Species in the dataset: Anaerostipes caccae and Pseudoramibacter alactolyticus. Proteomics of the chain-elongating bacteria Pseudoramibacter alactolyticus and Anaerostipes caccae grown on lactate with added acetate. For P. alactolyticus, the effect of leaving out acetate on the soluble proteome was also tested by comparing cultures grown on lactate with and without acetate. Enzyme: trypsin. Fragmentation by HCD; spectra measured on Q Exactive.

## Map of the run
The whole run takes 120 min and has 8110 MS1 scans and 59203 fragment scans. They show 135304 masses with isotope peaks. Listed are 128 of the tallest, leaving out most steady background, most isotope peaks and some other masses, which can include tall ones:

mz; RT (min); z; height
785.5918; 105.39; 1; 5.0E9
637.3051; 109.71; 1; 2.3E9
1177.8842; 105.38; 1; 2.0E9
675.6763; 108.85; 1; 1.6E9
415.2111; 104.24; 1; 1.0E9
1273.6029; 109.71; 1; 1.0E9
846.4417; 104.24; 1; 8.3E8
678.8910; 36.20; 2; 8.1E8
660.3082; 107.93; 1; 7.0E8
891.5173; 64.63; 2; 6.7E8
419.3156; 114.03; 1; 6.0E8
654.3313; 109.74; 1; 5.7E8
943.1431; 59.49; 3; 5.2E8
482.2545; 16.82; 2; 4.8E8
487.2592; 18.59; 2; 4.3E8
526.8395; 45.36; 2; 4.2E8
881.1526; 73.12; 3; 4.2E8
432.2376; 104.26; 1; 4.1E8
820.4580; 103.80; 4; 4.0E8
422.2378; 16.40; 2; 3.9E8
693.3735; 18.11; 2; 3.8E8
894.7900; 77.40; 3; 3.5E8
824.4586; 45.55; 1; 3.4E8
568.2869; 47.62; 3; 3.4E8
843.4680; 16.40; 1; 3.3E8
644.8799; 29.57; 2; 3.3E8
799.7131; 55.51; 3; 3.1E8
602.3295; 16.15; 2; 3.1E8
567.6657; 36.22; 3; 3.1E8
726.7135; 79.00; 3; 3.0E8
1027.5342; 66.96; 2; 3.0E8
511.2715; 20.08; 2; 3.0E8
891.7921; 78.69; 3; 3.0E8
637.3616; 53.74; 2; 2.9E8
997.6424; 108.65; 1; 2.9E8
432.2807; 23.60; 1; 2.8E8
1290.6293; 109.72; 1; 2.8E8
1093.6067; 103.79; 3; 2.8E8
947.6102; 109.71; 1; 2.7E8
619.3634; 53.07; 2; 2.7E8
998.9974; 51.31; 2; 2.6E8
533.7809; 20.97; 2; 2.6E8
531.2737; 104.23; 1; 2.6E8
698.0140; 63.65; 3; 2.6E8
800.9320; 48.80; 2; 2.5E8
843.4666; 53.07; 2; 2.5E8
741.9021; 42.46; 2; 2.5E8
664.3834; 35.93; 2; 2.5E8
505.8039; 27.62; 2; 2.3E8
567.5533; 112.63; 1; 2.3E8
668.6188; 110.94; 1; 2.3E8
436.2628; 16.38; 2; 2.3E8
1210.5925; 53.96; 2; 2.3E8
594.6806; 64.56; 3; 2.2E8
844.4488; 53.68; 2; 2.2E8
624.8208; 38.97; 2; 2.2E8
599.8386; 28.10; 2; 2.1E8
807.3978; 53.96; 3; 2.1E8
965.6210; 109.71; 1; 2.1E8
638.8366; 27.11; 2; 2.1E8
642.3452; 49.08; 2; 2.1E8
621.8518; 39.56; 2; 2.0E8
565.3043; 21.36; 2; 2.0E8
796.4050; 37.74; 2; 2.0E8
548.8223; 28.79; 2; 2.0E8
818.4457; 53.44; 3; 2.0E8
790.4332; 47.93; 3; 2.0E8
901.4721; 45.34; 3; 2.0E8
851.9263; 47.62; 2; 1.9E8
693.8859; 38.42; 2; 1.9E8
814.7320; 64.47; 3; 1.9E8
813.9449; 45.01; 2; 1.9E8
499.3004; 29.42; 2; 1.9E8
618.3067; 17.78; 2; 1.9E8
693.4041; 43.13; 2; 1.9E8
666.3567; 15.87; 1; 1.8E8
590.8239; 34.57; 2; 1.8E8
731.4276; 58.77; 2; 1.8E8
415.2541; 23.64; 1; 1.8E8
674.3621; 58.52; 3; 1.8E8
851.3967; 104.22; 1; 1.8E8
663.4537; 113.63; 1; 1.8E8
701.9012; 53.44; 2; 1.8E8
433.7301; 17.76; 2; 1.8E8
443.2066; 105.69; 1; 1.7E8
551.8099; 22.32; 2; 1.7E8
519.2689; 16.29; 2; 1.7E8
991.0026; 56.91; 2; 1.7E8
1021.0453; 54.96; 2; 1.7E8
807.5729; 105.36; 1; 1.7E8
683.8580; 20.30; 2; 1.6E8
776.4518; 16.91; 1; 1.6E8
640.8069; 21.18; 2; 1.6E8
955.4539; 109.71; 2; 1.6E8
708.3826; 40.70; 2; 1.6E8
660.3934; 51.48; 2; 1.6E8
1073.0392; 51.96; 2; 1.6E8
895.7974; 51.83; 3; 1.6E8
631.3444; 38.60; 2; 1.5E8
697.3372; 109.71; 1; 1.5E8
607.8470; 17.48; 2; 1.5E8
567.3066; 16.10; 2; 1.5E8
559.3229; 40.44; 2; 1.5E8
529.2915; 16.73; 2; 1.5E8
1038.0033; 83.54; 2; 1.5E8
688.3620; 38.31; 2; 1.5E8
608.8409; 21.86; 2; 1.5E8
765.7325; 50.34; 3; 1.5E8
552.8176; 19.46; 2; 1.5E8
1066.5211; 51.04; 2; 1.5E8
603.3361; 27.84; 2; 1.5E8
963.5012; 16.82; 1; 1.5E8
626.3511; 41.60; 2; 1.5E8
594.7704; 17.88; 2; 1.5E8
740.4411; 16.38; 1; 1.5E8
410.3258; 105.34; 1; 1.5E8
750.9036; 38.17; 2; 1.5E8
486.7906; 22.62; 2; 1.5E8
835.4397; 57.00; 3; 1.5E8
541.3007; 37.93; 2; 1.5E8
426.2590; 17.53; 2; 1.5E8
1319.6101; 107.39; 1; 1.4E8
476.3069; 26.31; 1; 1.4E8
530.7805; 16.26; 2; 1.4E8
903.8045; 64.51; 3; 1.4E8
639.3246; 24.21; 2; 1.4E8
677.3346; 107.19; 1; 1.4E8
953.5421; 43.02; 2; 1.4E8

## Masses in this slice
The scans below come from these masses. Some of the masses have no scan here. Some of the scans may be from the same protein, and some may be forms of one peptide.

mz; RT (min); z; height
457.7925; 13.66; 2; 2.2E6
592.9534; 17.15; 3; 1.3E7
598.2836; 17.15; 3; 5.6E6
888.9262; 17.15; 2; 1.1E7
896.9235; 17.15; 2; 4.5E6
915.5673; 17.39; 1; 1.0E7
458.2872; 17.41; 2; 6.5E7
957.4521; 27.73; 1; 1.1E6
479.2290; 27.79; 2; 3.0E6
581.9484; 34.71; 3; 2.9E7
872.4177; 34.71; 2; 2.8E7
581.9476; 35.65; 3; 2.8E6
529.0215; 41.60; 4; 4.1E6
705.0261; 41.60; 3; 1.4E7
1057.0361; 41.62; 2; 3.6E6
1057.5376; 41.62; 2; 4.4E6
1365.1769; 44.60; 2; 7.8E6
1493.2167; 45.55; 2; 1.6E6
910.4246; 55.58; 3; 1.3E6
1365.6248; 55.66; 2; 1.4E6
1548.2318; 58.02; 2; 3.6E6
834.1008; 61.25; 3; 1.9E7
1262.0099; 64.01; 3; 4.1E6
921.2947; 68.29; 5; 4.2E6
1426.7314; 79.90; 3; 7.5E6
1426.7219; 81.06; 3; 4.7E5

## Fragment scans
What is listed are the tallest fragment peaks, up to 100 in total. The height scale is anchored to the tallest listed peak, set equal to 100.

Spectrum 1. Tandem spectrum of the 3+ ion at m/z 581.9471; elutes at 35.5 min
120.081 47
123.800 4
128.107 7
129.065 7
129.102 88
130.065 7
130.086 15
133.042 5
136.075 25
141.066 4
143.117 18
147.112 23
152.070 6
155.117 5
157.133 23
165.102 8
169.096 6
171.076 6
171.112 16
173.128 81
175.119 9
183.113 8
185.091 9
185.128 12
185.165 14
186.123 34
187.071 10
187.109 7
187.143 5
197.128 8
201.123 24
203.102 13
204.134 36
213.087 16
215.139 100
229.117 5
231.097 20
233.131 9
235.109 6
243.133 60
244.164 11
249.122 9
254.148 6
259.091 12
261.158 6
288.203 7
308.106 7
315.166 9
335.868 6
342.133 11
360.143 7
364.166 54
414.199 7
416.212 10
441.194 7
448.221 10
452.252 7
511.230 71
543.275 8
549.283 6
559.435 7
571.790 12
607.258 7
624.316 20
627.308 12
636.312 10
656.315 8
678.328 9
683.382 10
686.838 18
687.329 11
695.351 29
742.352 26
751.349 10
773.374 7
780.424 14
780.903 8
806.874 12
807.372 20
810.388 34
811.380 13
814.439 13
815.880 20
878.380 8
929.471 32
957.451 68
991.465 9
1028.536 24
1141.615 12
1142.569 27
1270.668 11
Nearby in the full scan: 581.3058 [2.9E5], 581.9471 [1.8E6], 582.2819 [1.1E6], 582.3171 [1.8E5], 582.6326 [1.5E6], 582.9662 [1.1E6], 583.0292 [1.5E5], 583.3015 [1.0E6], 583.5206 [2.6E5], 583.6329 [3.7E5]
Call: IEETEGKFDAIFC(cam)GK - very strong
Protein: Electron transfer flavoprotein small subunit (etfB, E6MI06)
Marked peaks:
- 120.081: imm(F)
- 129.102: y1-18
- 130.086: y1-17
- 133.042: imm(C(cam))
- 147.112: y1
- 157.133: AI-28 internal
- 185.128: AI internal
- 186.123: y2-18
- 187.071: EG internal
- 187.109: y2-17
- 203.102: ET-28 internal
- 204.134: y2
- 213.087: ET-18 internal
- 215.139: a2
- 231.097: ET internal
- 243.133: b2
- 259.091: EE internal
- 261.158: IF internal
- 308.106: FC(cam) internal
- 315.166: EGK internal
- 360.143: EET internal
- 364.166: y3
- 416.212: TEGK internal
- 448.221: GKFD internal
- 511.230: y4
- 543.275: y9^2
- 571.790: y10^2
- 624.316: y5
- 627.308: y11-18^2
- 636.312: y11^2
- 678.328: y6-17
- 686.838: y12^2
- 695.351: y6
- 742.352: y13-18^2
- 751.349: y13^2
- 806.874: y14-18^2
- 807.372: y14-17^2
- 810.388: y7
- 815.880: y14^2
- 957.451: y8
- 1142.569: y10

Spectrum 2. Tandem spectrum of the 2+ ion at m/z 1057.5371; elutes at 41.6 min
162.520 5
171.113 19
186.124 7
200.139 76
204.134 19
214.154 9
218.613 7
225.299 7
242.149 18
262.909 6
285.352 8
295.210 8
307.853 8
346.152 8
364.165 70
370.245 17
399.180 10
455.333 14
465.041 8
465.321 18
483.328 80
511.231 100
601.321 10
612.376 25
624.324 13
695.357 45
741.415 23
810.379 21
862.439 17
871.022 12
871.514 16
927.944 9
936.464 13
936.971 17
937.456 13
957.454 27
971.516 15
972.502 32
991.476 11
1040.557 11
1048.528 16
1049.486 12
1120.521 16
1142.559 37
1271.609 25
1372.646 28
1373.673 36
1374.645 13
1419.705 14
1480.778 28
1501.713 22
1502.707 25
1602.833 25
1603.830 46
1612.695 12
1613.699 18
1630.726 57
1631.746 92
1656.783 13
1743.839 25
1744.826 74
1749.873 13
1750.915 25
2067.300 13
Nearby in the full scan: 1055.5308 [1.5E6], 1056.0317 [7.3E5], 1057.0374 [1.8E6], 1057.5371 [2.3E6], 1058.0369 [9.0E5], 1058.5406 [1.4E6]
Call: GIAKIEETEGKFDAIFC(cam)GK with an M+1 precursor - very strong
Protein: Electron transfer flavoprotein small subunit (etfB, E6MI06)
Marked peaks:
- 171.113: b2
- 186.124: y2-18
- 200.139: AK internal
- 204.134: y2
- 214.154: a3
- 242.149: b3
- 346.152: y3-18
- 364.165: y3
- 370.245: b4
- 455.333: a5
- 465.321: b5-18
- 483.328: b5
- 511.231: y4
- 612.376: b6
- 624.324: y5
- 695.357: y6
- 741.415: b7
- 810.379: y7
- 927.944: y16-17^2
- 936.464: y16^2
- 936.971: y16^2 M+1
- 957.454: y8
- 971.516: b9
- 1048.528: p-17^2
- 1142.559: y10
- 1271.609: y11
- 1372.646: y12
- 1501.713: y13
- 1502.707: y13 M+1
- 1602.833: b15
- 1603.830: b15 M+1
- 1613.699: y14-17
- 1630.726: y14
- 1743.839: y15
- 1749.873: b16

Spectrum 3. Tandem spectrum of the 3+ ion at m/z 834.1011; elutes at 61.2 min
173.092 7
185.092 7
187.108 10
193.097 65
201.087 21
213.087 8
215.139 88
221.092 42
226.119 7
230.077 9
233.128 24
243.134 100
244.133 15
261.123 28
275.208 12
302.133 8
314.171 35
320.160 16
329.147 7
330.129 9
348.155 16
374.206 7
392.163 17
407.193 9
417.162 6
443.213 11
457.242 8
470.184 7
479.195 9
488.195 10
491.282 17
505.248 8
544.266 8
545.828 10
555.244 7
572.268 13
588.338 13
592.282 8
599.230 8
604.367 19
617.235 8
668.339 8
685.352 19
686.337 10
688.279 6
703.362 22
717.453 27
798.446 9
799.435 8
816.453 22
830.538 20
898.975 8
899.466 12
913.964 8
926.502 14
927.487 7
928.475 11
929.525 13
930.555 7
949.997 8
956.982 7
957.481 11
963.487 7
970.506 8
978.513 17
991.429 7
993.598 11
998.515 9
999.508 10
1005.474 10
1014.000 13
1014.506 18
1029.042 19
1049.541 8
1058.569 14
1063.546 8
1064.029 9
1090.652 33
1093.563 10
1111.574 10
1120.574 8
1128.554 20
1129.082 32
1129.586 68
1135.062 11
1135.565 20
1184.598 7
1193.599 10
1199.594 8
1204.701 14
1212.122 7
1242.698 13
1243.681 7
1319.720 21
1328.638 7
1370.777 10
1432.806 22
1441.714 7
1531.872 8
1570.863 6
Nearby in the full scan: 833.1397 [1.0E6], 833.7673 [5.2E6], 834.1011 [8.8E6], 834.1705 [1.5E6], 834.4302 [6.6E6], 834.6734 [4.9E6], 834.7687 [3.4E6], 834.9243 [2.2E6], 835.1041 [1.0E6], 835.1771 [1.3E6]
Call: IEAETGEEAAQKLAELLDKDNVL with an M+1 precursor - very strong
Protein: Electron transfer flavoprotein small subunit (etfB, E6MI06)
Marked peaks:
- 215.139: a2
- 243.134: b2
- 302.133: AET internal
- 314.171: b3
- 329.147: DNV internal
- 330.129: EAE internal
- 417.162: ETGE internal
- 443.213: b4
- 457.242: KDNV internal
- 544.266: b5
- 588.338: y5
- 685.352: y6-18
- 686.337: y6-17
- 703.362: y6
- 798.446: y7-18
- 816.453: y7
- 898.975: b17^2
- 929.525: y8
- 949.997: y17^2
- 978.513: y18^2
- 1029.042: y19^2
- 1058.569: y9
- 1093.563: y20^2
- 1120.574: y21-17^2
- 1129.082: y21^2
- 1129.586: y21^2 M+1
- 1135.062: b21^2
- 1135.565: b21^2 M+1
- 1184.598: b22^2
- 1193.599: y22^2
- 1242.698: y11
- 1370.777: y12
- 1441.714: b14

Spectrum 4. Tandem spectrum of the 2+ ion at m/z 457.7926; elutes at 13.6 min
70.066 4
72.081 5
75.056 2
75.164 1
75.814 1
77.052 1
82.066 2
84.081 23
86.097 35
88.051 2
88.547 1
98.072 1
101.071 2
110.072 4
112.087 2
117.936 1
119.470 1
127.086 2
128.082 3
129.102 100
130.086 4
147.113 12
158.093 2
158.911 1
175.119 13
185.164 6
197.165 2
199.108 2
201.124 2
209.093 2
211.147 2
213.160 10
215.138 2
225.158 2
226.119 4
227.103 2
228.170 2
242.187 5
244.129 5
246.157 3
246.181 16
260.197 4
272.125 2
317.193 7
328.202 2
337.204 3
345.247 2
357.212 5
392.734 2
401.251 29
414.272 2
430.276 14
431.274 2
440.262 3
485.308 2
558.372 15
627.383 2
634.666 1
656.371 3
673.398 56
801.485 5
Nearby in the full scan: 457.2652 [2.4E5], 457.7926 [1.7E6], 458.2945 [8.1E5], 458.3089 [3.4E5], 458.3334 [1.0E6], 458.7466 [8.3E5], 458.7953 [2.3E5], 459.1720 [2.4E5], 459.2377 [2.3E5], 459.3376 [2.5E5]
Call: IKDKLAAR - very strong
Protein: Electron transfer flavoprotein small subunit (etfB, E6MI06)
Marked peaks:
- 84.081: imm(K-17)
- 86.097: imm(L/I)
- 112.087: imm(R-17)
- 158.093: y1-17
- 175.119: y1
- 225.158: b2-17
- 242.187: b2
- 244.129: KD internal
- 246.157: y2
- 317.193: y3
- 328.202: y6-18^2
- 337.204: y6^2
- 357.212: b3
- 392.734: y7-17^2
- 401.251: y7^2
- 430.276: y4
- 485.308: b4
- 558.372: y5
- 656.371: y6-17
- 673.398: y6

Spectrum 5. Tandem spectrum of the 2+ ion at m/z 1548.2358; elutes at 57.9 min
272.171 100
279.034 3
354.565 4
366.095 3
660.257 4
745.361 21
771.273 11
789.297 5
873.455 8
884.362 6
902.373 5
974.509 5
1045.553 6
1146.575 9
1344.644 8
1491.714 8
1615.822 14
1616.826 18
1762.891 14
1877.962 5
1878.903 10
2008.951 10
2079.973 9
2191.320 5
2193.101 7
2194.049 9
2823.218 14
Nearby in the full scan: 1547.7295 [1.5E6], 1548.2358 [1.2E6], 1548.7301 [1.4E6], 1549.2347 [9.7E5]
Call: ETEDGQEILAMDFPC(cam)LVTATKPNFDPR with an M+1 precursor - very strong
Protein: Electron transfer flavoprotein small subunit (etfB, E6MI06)
Marked peaks:
- 272.171: y2
- 660.257: b6
- 745.361: y6
- 771.273: b7-18
- 789.297: b7
- 873.455: y7
- 884.362: b8-18
- 902.373: b8
- 974.509: y8
- 1045.553: y9
- 1146.575: y10
- 1615.822: y14
- 1616.826: y14 M+1
- 1762.891: y15
- 2008.951: y17
- 2079.973: y18
- 2193.101: y19

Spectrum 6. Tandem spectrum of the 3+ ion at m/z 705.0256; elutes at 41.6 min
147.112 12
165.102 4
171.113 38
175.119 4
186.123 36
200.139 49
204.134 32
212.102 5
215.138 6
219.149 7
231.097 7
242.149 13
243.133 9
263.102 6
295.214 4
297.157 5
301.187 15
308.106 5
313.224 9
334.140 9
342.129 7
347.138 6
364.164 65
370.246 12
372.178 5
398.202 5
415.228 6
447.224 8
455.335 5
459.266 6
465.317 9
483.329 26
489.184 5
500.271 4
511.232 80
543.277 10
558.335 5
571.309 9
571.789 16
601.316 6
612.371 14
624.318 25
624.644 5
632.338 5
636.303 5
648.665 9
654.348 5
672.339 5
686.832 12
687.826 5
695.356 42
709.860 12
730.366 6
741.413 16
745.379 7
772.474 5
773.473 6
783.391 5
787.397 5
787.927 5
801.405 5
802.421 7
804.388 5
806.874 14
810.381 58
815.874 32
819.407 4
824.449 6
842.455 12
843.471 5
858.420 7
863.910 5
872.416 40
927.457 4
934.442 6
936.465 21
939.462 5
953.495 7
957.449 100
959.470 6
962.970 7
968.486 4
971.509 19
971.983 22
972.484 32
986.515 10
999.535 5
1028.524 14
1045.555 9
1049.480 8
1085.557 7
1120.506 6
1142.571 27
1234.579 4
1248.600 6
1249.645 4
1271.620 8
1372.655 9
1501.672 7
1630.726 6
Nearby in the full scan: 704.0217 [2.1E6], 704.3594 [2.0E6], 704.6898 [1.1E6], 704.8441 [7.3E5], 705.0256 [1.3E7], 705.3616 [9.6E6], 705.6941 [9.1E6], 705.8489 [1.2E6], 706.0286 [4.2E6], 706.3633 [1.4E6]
Against scan 1, the neutral mass is about 369.24 Da heavier. The peaks in common include scan 1's y7, y8, y9^2, y10, y10^2, y11^2, y12^2 and y14^2. Shifted by that mass: that scan's b2 to 612.371 (b6 here).
Call: GIAKIEETEGKFDAIFC(cam)GK - very strong
Protein: Electron transfer flavoprotein small subunit (etfB, E6MI06)
Marked peaks:
- 147.112: y1
- 171.113: b2
- 186.123: y2-18
- 200.139: AK internal
- 204.134: y2
- 215.138: IE-28 internal
- 231.097: ET internal
- 242.149: b3
- 243.133: IE internal
- 263.102: FD internal
- 308.106: FC(cam) internal
- 313.224: IAK internal
- 334.140: FDA internal
- 347.138: y3-17
- 364.164: y3
- 370.246: b4
- 372.178: IEE internal
- 447.224: FDAI internal
- 455.335: a5
- 465.317: b5-18
- 483.329: b5
- 489.184: EETE internal
- 500.271: KIEE internal
- 511.232: y4
- 543.277: y9^2
- 571.789: y10^2
- 612.371: b6
- 624.318: y5
- 624.644: y16^3
- 636.303: y11^2
- 686.832: y12^2
- 695.356: y6
- 709.860: b13^2
- 741.413: b7
- 745.379: b14^2
- 806.874: y14-18^2
- 810.381: y7
- 815.874: y14^2
- 824.449: b8-18
- 842.455: b8
- 863.910: y15-17^2
- 872.416: y15^2
- 927.457: y16-18^2
- 936.465: y16^2
- 953.495: b9-18
- 957.449: y8
- 962.970: y17-18^2
- 971.509: b9
- 971.983: y17^2
- 972.484: y17^2 M+1
- 1028.524: b10
- 1142.571: y10
- 1372.655: y12

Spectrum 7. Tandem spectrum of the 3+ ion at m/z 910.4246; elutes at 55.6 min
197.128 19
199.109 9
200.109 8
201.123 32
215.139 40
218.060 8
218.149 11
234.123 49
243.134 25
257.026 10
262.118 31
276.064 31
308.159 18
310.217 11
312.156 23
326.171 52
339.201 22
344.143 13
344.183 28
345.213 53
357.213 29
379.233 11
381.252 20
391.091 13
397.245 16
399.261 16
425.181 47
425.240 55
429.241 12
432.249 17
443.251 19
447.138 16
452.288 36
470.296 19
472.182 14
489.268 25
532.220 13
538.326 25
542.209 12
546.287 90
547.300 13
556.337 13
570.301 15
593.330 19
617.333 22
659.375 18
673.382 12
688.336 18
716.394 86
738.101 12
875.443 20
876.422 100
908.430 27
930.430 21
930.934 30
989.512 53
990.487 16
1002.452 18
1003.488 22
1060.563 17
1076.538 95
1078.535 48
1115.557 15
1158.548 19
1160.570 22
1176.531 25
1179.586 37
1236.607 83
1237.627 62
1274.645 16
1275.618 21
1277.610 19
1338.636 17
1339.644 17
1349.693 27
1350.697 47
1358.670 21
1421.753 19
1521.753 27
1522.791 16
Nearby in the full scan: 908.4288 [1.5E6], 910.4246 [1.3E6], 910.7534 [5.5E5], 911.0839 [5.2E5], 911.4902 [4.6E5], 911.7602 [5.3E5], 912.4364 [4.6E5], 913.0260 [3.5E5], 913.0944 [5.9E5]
Call: EITVLSEDDLDC(cam)DFSLC(cam)GLGGSPTK with an M+1 precursor - strong
Protein: Electron transfer flavoprotein small subunit (etfB, E6MI06)
Marked peaks:
- 215.139: a2
- 243.134: b2
- 326.171: b3-18
- 344.143: DDL internal
- 344.183: b3
- 345.213: y3
- 391.091: DC(cam)D internal
- 425.240: b4-18
- 432.249: y4
- 443.251: b4
- 447.138: SEDD internal
- 489.268: y5
- 538.326: b5-18
- 546.287: y6
- 556.337: b5
- 659.375: y7
- 716.394: y8
- 876.422: y9
- 989.512: y10
- 1002.452: b9
- 1076.538: y11
- 1115.557: b10
- 1338.636: y13
- 1339.644: y13 M+1

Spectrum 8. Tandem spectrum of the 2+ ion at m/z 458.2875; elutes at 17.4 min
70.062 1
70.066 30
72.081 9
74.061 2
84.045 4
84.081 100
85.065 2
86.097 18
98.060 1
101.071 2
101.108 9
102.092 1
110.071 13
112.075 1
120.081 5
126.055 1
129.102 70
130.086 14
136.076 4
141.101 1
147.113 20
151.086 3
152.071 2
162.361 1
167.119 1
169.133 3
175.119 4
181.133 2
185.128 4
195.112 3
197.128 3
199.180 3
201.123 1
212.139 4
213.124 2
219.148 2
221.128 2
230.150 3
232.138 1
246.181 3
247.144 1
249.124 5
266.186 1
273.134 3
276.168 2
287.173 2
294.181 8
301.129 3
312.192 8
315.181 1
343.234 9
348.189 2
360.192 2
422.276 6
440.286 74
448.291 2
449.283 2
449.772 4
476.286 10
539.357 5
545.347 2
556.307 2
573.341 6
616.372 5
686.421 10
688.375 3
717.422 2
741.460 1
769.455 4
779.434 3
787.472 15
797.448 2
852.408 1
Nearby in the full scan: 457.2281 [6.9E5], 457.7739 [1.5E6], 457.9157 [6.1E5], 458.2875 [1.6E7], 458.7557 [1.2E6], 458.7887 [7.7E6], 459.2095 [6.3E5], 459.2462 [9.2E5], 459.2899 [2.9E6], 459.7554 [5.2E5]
Call: KTFVPPVK - very strong
Protein: Electron transfer flavoprotein small subunit (etfB, E6MI06)
Marked peaks:
- 70.066: imm(P)
- 72.081: imm(V)
- 74.061: imm(T)
- 84.081: imm(K-17)
- 101.108: a1
- 120.081: imm(F)
- 129.102: y1-18
- 130.086: y1-17
- 147.113: y1
- 167.119: PP-28 internal
- 169.133: VP-28 internal
- 195.112: PP internal
- 197.128: VP internal
- 212.139: b2-18
- 213.124: b2-17
- 219.148: FV-28 internal
- 221.128: TF-28 internal
- 230.150: b2
- 246.181: y2
- 247.144: FV internal
- 249.124: TF internal
- 287.173: b5^2
- 294.181: VPP internal
- 343.234: y3
- 348.189: TFV internal
- 360.192: b3-17
- 422.276: y4-18
- 440.286: y4
- 448.291: a4
- 449.283: p-18^2
- 449.772: p-17^2
- 476.286: b4
- 539.357: y5
- 545.347: a5
- 556.307: b5-17
- 573.341: b5
- 686.421: y6
- 741.460: a7
- 769.455: b7
- 787.472: y7

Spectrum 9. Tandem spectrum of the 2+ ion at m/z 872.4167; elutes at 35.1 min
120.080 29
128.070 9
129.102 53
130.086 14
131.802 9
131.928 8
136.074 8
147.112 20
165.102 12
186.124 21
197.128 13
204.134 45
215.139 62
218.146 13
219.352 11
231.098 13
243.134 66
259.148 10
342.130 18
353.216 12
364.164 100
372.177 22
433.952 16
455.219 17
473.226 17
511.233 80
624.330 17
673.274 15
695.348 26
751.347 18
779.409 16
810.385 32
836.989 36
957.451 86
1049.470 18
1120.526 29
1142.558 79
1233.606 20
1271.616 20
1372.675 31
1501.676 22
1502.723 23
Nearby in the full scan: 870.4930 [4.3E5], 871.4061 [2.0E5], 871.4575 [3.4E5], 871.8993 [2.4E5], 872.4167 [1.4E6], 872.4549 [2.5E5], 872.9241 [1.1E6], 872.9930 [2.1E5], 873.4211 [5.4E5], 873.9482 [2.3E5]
Same neutral mass as scan 1, at another charge and at about the same time. Recurring here: that scan's y2, y3, y4, y6, y7, y8, y10 and y13^2.
Call: IEETEGKFDAIFC(cam)GK - very strong
Protein: Electron transfer flavoprotein small subunit (etfB, E6MI06)
Marked peaks:
- 120.080: imm(F)
- 129.102: y1-18
- 130.086: y1-17
- 147.112: y1
- 186.124: y2-18
- 204.134: y2
- 215.139: a2
- 231.098: ET internal
- 243.134: b2
- 364.164: y3
- 372.177: b3
- 455.219: b4-18
- 473.226: b4
- 511.233: y4
- 695.348: y6
- 751.347: y13^2
- 810.385: y7
- 957.451: y8
- 1049.470: b9
- 1120.526: b10
- 1142.558: y10
- 1233.606: b11
- 1271.616: y11
- 1372.675: y12
- 1501.676: y13

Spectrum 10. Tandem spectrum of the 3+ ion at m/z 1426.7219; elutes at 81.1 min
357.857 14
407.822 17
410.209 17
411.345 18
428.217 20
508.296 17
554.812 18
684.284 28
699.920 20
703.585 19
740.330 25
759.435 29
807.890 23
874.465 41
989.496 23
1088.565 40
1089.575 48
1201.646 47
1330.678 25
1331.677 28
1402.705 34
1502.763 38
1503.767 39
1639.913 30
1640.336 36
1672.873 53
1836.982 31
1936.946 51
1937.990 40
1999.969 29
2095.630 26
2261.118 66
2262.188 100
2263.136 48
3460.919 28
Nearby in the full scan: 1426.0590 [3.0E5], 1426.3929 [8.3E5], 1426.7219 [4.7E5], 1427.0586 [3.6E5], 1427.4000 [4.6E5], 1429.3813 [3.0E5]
Call: QAIDGDTAQVGPELAEHLGLPQ(deam)VTYGLTAEIVDDEIQITR with an M+1 precursor - weak; else QAIDGDTAQ(deam)VGPELAEHLGLPQVTYGLTAEIVDDEIQITR with an M+1 precursor - very weak; else QAIDGDTAQVGPELAEHLGLPQVTYGLTAEIVDDEIQITR with an M+2 precursor - very weak
Either deamidation, or the instrument picked a heavier isotope.
Protein: Electron transfer flavoprotein small subunit (etfB, E6MI06)
Marked peaks (best match):
- 410.209: b4-18
- 428.217: b4
- 684.284: b7-17
- 759.435: y6
- 874.465: y7
- 989.496: y8
- 1088.565: y9
- 1089.575: y9 M+1
- 1201.646: y10
- 1330.678: y11
- 1331.677: b26^2
- 1502.763: y13
- 1503.767: y13 M+1
- 1672.873: y15
- 2262.188: y20

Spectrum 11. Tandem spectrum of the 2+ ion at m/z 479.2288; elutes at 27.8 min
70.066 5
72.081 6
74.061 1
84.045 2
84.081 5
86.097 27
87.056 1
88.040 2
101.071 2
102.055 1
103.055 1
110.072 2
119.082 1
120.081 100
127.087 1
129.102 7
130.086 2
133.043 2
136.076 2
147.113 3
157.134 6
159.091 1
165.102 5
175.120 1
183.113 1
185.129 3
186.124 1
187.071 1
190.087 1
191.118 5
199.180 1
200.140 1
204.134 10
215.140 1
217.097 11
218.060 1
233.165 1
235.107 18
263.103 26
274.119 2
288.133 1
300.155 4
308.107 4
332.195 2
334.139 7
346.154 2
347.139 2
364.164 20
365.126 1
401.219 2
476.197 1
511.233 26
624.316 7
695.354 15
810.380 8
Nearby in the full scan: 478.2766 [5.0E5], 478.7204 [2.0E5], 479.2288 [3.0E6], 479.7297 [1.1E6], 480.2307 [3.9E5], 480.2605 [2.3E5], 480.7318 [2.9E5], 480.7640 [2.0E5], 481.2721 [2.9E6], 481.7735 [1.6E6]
Relative to scan 9, the neutral mass is about 786.38 Da lighter. The peaks in common include that scan's y1, y2, y3, y4, y6 and y7. Moved by the same mass: scan 9's b9 to 263.103 (b2 here).
Call: FDAIFC(cam)GK - very strong
Protein: Electron transfer flavoprotein small subunit (etfB, E6MI06)
Marked peaks:
- 84.081: imm(K-17)
- 86.097: imm(L/I)
- 88.040: imm(D)
- 120.081: imm(F)
- 129.102: y1-18
- 130.086: y1-17
- 133.043: imm(C(cam))
- 147.113: y1
- 157.134: AI-28 internal
- 185.129: AI internal
- 186.124: y2-18
- 187.071: DA internal
- 204.134: y2
- 218.060: C(cam)G internal
- 235.107: a2
- 263.103: b2
- 300.155: DAI internal
- 308.107: FC(cam) internal
- 332.195: AIF internal
- 334.139: b3
- 346.154: y3-18
- 347.139: y3-17
- 364.164: y3
- 365.126: FC(cam)G internal
- 511.233: y4
- 624.316: y5
- 695.354: y6
- 810.380: y7

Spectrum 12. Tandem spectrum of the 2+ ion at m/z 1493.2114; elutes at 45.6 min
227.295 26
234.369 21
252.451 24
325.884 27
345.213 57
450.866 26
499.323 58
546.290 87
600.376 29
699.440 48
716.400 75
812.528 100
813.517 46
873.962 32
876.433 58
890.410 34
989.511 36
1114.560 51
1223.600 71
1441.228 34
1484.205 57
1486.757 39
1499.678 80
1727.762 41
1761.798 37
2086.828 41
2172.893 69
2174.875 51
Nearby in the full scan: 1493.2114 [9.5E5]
Call: KKEITVLSEDDLDC(cam)DFSLC(cam)GLGGSPTK with an M+1 precursor - strong
Protein: Electron transfer flavoprotein small subunit (etfB, E6MI06)
Marked peaks:
- 345.213: y3
- 499.323: b4
- 546.290: y6
- 600.376: b5
- 699.440: b6
- 716.400: y8
- 812.528: b7
- 876.433: y9
- 989.511: y10
- 1223.600: y12
- 1484.205: p-17^2
- 1486.757: b13
- 1761.798: b15
- 2172.893: y20

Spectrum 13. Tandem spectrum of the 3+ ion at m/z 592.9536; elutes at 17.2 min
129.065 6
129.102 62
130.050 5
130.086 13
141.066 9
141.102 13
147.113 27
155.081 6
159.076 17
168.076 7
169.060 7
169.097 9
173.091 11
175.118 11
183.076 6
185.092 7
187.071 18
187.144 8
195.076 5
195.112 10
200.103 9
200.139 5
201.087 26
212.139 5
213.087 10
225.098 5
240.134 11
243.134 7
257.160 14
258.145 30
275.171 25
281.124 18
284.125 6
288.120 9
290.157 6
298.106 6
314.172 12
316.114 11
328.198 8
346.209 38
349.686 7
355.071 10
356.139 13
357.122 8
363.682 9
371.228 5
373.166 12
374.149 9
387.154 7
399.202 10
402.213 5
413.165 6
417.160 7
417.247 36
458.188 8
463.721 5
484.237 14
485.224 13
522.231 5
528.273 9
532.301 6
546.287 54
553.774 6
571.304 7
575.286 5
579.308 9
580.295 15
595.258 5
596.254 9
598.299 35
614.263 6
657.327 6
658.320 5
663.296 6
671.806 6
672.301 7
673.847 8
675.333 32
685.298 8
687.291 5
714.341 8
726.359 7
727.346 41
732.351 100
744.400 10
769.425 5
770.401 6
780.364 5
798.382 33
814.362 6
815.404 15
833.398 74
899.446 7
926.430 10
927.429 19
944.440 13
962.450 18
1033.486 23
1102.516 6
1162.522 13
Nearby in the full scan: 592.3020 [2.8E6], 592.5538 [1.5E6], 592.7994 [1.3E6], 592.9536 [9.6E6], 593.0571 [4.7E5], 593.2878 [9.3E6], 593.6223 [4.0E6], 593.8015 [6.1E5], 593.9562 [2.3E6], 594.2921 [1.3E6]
Call: QGGMKIEAETGEEAAQK - very strong
Protein: Electron transfer flavoprotein small subunit (etfB, E6MI06)
Marked peaks:
- 129.102: y1-18
- 130.086: y1-17
- 141.066: TG-18 internal
- 147.113: y1
- 159.076: TG internal
- 168.076: b2-18
- 169.060: b2-17
- 173.091: EA-28 internal
- 183.076: EA-18 internal
- 187.071: GE internal
- 200.103: AQ internal
- 201.087: EA internal
- 225.098: b3-18
- 243.134: IE internal
- 257.160: y2-18
- 258.145: y2-17
- 275.171: y2
- 288.120: ETG internal
- 314.172: IEA internal
- 316.114: GEE internal
- 328.198: y3-18
- 346.209: y3
- 356.139: b4-18
- 357.122: b4-17
- 363.682: b7-18^2
- 371.228: KIE internal
- 374.149: b4
- 399.202: b8-18^2
- 417.160: ETGE internal
- 417.247: y4
- 463.721: b9-18^2
- 484.237: b5-18
- 528.273: y5-18
- 546.287: y5
- 598.299: b6-17
- 657.327: y6-18
- 671.806: b13-18^2
- 675.333: y6
- 714.341: y7-18
- 726.359: b7-18
- 727.346: b7-17
- 732.351: y7
- 798.382: b8-17
- 815.404: b8
- 833.398: y8
- 926.430: b9-18
- 927.429: b9-17
- 944.440: b9
- 962.450: y9
- 1033.486: y10
- 1102.516: b11
- 1162.522: y11

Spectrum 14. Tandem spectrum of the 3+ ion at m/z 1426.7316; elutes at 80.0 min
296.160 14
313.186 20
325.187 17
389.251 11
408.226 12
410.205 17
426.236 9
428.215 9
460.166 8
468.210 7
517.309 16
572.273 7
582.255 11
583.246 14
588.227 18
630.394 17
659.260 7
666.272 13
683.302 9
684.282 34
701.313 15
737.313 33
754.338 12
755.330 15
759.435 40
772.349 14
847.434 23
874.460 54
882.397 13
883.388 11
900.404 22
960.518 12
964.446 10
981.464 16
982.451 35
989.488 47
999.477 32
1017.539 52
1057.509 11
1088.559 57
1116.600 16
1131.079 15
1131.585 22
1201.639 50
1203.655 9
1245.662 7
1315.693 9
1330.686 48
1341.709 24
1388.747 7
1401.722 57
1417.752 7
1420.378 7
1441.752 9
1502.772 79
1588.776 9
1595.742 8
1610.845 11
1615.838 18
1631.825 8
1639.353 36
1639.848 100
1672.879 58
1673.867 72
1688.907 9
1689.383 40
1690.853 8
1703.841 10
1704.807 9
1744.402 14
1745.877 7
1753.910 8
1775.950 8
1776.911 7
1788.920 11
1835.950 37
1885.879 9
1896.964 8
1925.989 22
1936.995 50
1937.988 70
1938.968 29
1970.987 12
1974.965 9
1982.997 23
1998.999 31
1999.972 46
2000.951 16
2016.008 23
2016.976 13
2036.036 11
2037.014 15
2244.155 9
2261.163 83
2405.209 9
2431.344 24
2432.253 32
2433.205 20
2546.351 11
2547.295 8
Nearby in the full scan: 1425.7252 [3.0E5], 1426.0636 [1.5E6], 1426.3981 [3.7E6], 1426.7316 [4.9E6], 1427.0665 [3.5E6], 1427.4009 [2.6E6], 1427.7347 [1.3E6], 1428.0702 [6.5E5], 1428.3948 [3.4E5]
Call: QAIDGDTAQVGPELAEHLGLPQ(deam)VTYGLTAEIVDDEIQITR with an M+1 precursor - moderate; else QAIDGDTAQVGPELAEHLGLPQVTYGLTAEIVDDEIQITR with an M+2 precursor - very weak
Either deamidation, or the instrument picked a heavier isotope.
Protein: Electron transfer flavoprotein small subunit (etfB, E6MI06)
Marked peaks (best match):
- 296.160: b3-17
- 313.186: b3
- 389.251: y3
- 410.205: b4-18
- 428.215: b4
- 468.210: b5-17
- 517.309: y4
- 582.255: b6-18
- 630.394: y5
- 683.302: b7-18
- 684.282: b7-17
- 701.313: b7
- 754.338: b8-18
- 755.330: b8-17
- 759.435: y6
- 772.349: b8
- 874.460: y7
- 882.397: b9-18
- 883.388: b9-17
- 900.404: b9
- 981.464: b10-18
- 982.451: b10-17
- 989.488: y8
- 999.477: b10
- 1088.559: y9
- 1131.585: y20^2
- 1201.639: y10
- 1330.686: y11
- 1341.709: y24^2
- 1401.722: y12
- 1420.378: p-18^3
- 1441.752: y26^2
- 1502.772: y13
- 1595.742: b16
- 1615.838: y14
- 1639.848: y30^2
- 1672.879: y15
- 1689.383: y31^2
- 1744.402: y32-18^2
- 1788.920: y33^2
- 1835.950: y16
- 1885.879: b19-17
- 1896.964: y35^2
- 1936.995: y17
- 1937.988: y17 M+1
- 1982.997: y37^2
- 1998.999: b20-17
- 2016.008: b20
- 2036.036: y18
- 2244.155: y20-18
- 2432.253: y22

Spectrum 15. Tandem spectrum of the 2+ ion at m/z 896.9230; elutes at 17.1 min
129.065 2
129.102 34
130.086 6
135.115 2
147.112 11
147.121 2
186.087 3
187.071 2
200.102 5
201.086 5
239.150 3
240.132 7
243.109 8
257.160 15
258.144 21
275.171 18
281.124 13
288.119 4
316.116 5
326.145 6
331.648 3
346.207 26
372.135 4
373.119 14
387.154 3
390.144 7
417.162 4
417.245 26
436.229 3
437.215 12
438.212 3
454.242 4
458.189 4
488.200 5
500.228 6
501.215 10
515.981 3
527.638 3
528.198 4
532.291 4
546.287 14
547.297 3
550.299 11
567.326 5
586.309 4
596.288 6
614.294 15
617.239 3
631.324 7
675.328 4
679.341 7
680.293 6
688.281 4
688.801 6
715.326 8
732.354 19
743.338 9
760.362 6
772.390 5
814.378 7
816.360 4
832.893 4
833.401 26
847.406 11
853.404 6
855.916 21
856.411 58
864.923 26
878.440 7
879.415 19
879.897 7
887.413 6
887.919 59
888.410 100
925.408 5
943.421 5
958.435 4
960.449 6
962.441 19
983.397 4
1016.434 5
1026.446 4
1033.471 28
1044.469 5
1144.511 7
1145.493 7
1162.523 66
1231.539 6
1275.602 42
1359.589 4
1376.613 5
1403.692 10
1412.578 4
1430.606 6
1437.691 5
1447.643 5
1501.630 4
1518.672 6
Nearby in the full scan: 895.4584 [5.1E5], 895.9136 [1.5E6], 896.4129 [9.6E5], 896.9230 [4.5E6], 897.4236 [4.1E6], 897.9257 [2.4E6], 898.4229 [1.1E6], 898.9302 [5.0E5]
Against scan 13, this peptide measures about 15.99 Da heavier. The peaks in common include that scan's y4, y5, y6, y7, y8, y9, y10 and y11. Shifted by that mass: scan 13's b4 to 390.144, b9 to 960.449.
Call: QGGM(ox)KIEAETGEEAAQK - very strong
Protein: Electron transfer flavoprotein small subunit (etfB, E6MI06)
Marked peaks:
- 129.102: y1-18
- 130.086: y1-17
- 147.112: y1
- 186.087: b2
- 187.071: GE internal
- 200.102: AQ internal
- 201.086: EA internal
- 243.109: b3
- 257.160: y2-18
- 258.144: y2-17
- 275.171: y2
- 288.119: ETG internal
- 316.116: GEE internal
- 326.145: b4-64
- 346.207: y3
- 372.135: b4-18
- 373.119: b4-17
- 387.154: GEEA internal
- 390.144: b4
- 417.162: ETGE internal
- 417.245: y4
- 454.242: b5-64
- 500.228: b5-18
- 501.215: b5-17
- 546.287: y5
- 567.326: b6-64
- 614.294: b6-17
- 631.324: b6
- 675.328: y6
- 680.293: b13-17^2
- 688.801: b13^2
- 715.326: y7-17
- 732.354: y7
- 743.338: b7-17
- 760.362: b7
- 814.378: b8-17
- 816.360: y8-17
- 832.893: y16^2
- 833.401: y8
- 864.923: p-64^2
- 887.919: p-18^2
- 888.410: p-17^2
- 943.421: b9-17
- 960.449: b9
- 962.441: y9
- 1033.471: y10
- 1044.469: b10-17
- 1144.511: y11-18
- 1145.493: y11-17
- 1162.523: y11
- 1275.602: y12
- 1359.589: b13-17
- 1376.613: b13
- 1403.692: y13
- 1430.606: b14-17
- 1447.643: b14
- 1501.630: b15-17
- 1518.672: b15

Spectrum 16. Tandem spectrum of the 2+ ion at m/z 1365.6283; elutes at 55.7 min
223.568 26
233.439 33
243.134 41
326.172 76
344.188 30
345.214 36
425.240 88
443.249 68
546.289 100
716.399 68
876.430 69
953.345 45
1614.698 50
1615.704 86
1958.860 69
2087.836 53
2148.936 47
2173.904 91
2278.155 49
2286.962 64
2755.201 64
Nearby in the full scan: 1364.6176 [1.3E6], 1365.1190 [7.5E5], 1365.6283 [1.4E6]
Call: EITVLSEDDLDC(cam)DFSLC(cam)GLGGSPTK with an M+2 precursor - strong
Protein: Electron transfer flavoprotein small subunit (etfB, E6MI06)
Marked peaks:
- 243.134: b2
- 326.172: b3-18
- 344.188: b3
- 345.214: y3
- 425.240: b4-18
- 443.249: b4
- 546.289: y6
- 716.399: y8
- 876.430: y9

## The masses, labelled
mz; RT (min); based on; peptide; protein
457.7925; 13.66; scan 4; IKDKLAAR; etfB
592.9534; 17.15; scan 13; QGGMKIEAETGEEAAQK; etfB
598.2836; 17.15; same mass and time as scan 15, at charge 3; QGGM(ox)KIEAETGEEAAQK; etfB
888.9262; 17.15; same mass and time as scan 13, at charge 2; QGGMKIEAETGEEAAQK; etfB
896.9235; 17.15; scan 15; QGGM(ox)KIEAETGEEAAQK; etfB
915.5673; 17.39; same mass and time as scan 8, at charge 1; KTFVPPVK; etfB
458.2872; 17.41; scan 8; KTFVPPVK; etfB
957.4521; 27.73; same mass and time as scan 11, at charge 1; FDAIFC(cam)GK; etfB
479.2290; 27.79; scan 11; FDAIFC(cam)GK; etfB
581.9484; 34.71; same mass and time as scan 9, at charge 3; IEETEGKFDAIFC(cam)GK; etfB
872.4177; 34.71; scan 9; IEETEGKFDAIFC(cam)GK; etfB
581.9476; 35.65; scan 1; IEETEGKFDAIFC(cam)GK; etfB
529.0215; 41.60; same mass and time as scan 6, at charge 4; GIAKIEETEGKFDAIFC(cam)GK; etfB
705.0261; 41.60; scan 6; GIAKIEETEGKFDAIFC(cam)GK; etfB
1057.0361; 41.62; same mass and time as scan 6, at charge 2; GIAKIEETEGKFDAIFC(cam)GK; etfB
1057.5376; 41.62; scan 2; GIAKIEETEGKFDAIFC(cam)GK with an M+1 precursor; etfB
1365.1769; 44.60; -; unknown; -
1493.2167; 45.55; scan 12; KKEITVLSEDDLDC(cam)DFSLC(cam)GLGGSPTK with an M+1 precursor; etfB
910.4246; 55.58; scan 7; EITVLSEDDLDC(cam)DFSLC(cam)GLGGSPTK with an M+1 precursor; etfB
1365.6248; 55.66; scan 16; EITVLSEDDLDC(cam)DFSLC(cam)GLGGSPTK with an M+2 precursor; etfB
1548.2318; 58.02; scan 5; ETEDGQEILAMDFPC(cam)LVTATKPNFDPR with an M+1 precursor; etfB
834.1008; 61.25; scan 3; IEAETGEEAAQKLAELLDKDNVL with an M+1 precursor; etfB
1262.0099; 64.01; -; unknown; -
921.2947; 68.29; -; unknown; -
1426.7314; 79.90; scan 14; QAIDGDTAQVGPELAEHLGLPQ(deam)VTYGLTAEIVDDEIQITR with an M+1 precursor (uncertain); etfB
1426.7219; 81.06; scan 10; QAIDGDTAQVGPELAEHLGLPQ(deam)VTYGLTAEIVDDEIQITR with an M+1 precursor (uncertain); etfB

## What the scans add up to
- Scans 1, 2, 3, 4, 5, 6, 7, 8, 9, 10, 11, 12, 13, 14, 15 and 16: 11 peptides of Electron transfer flavoprotein small subunit (etfB, E6MI06). These scans cover residues 105-190, 194-228 and 231-266 of its 266 residues.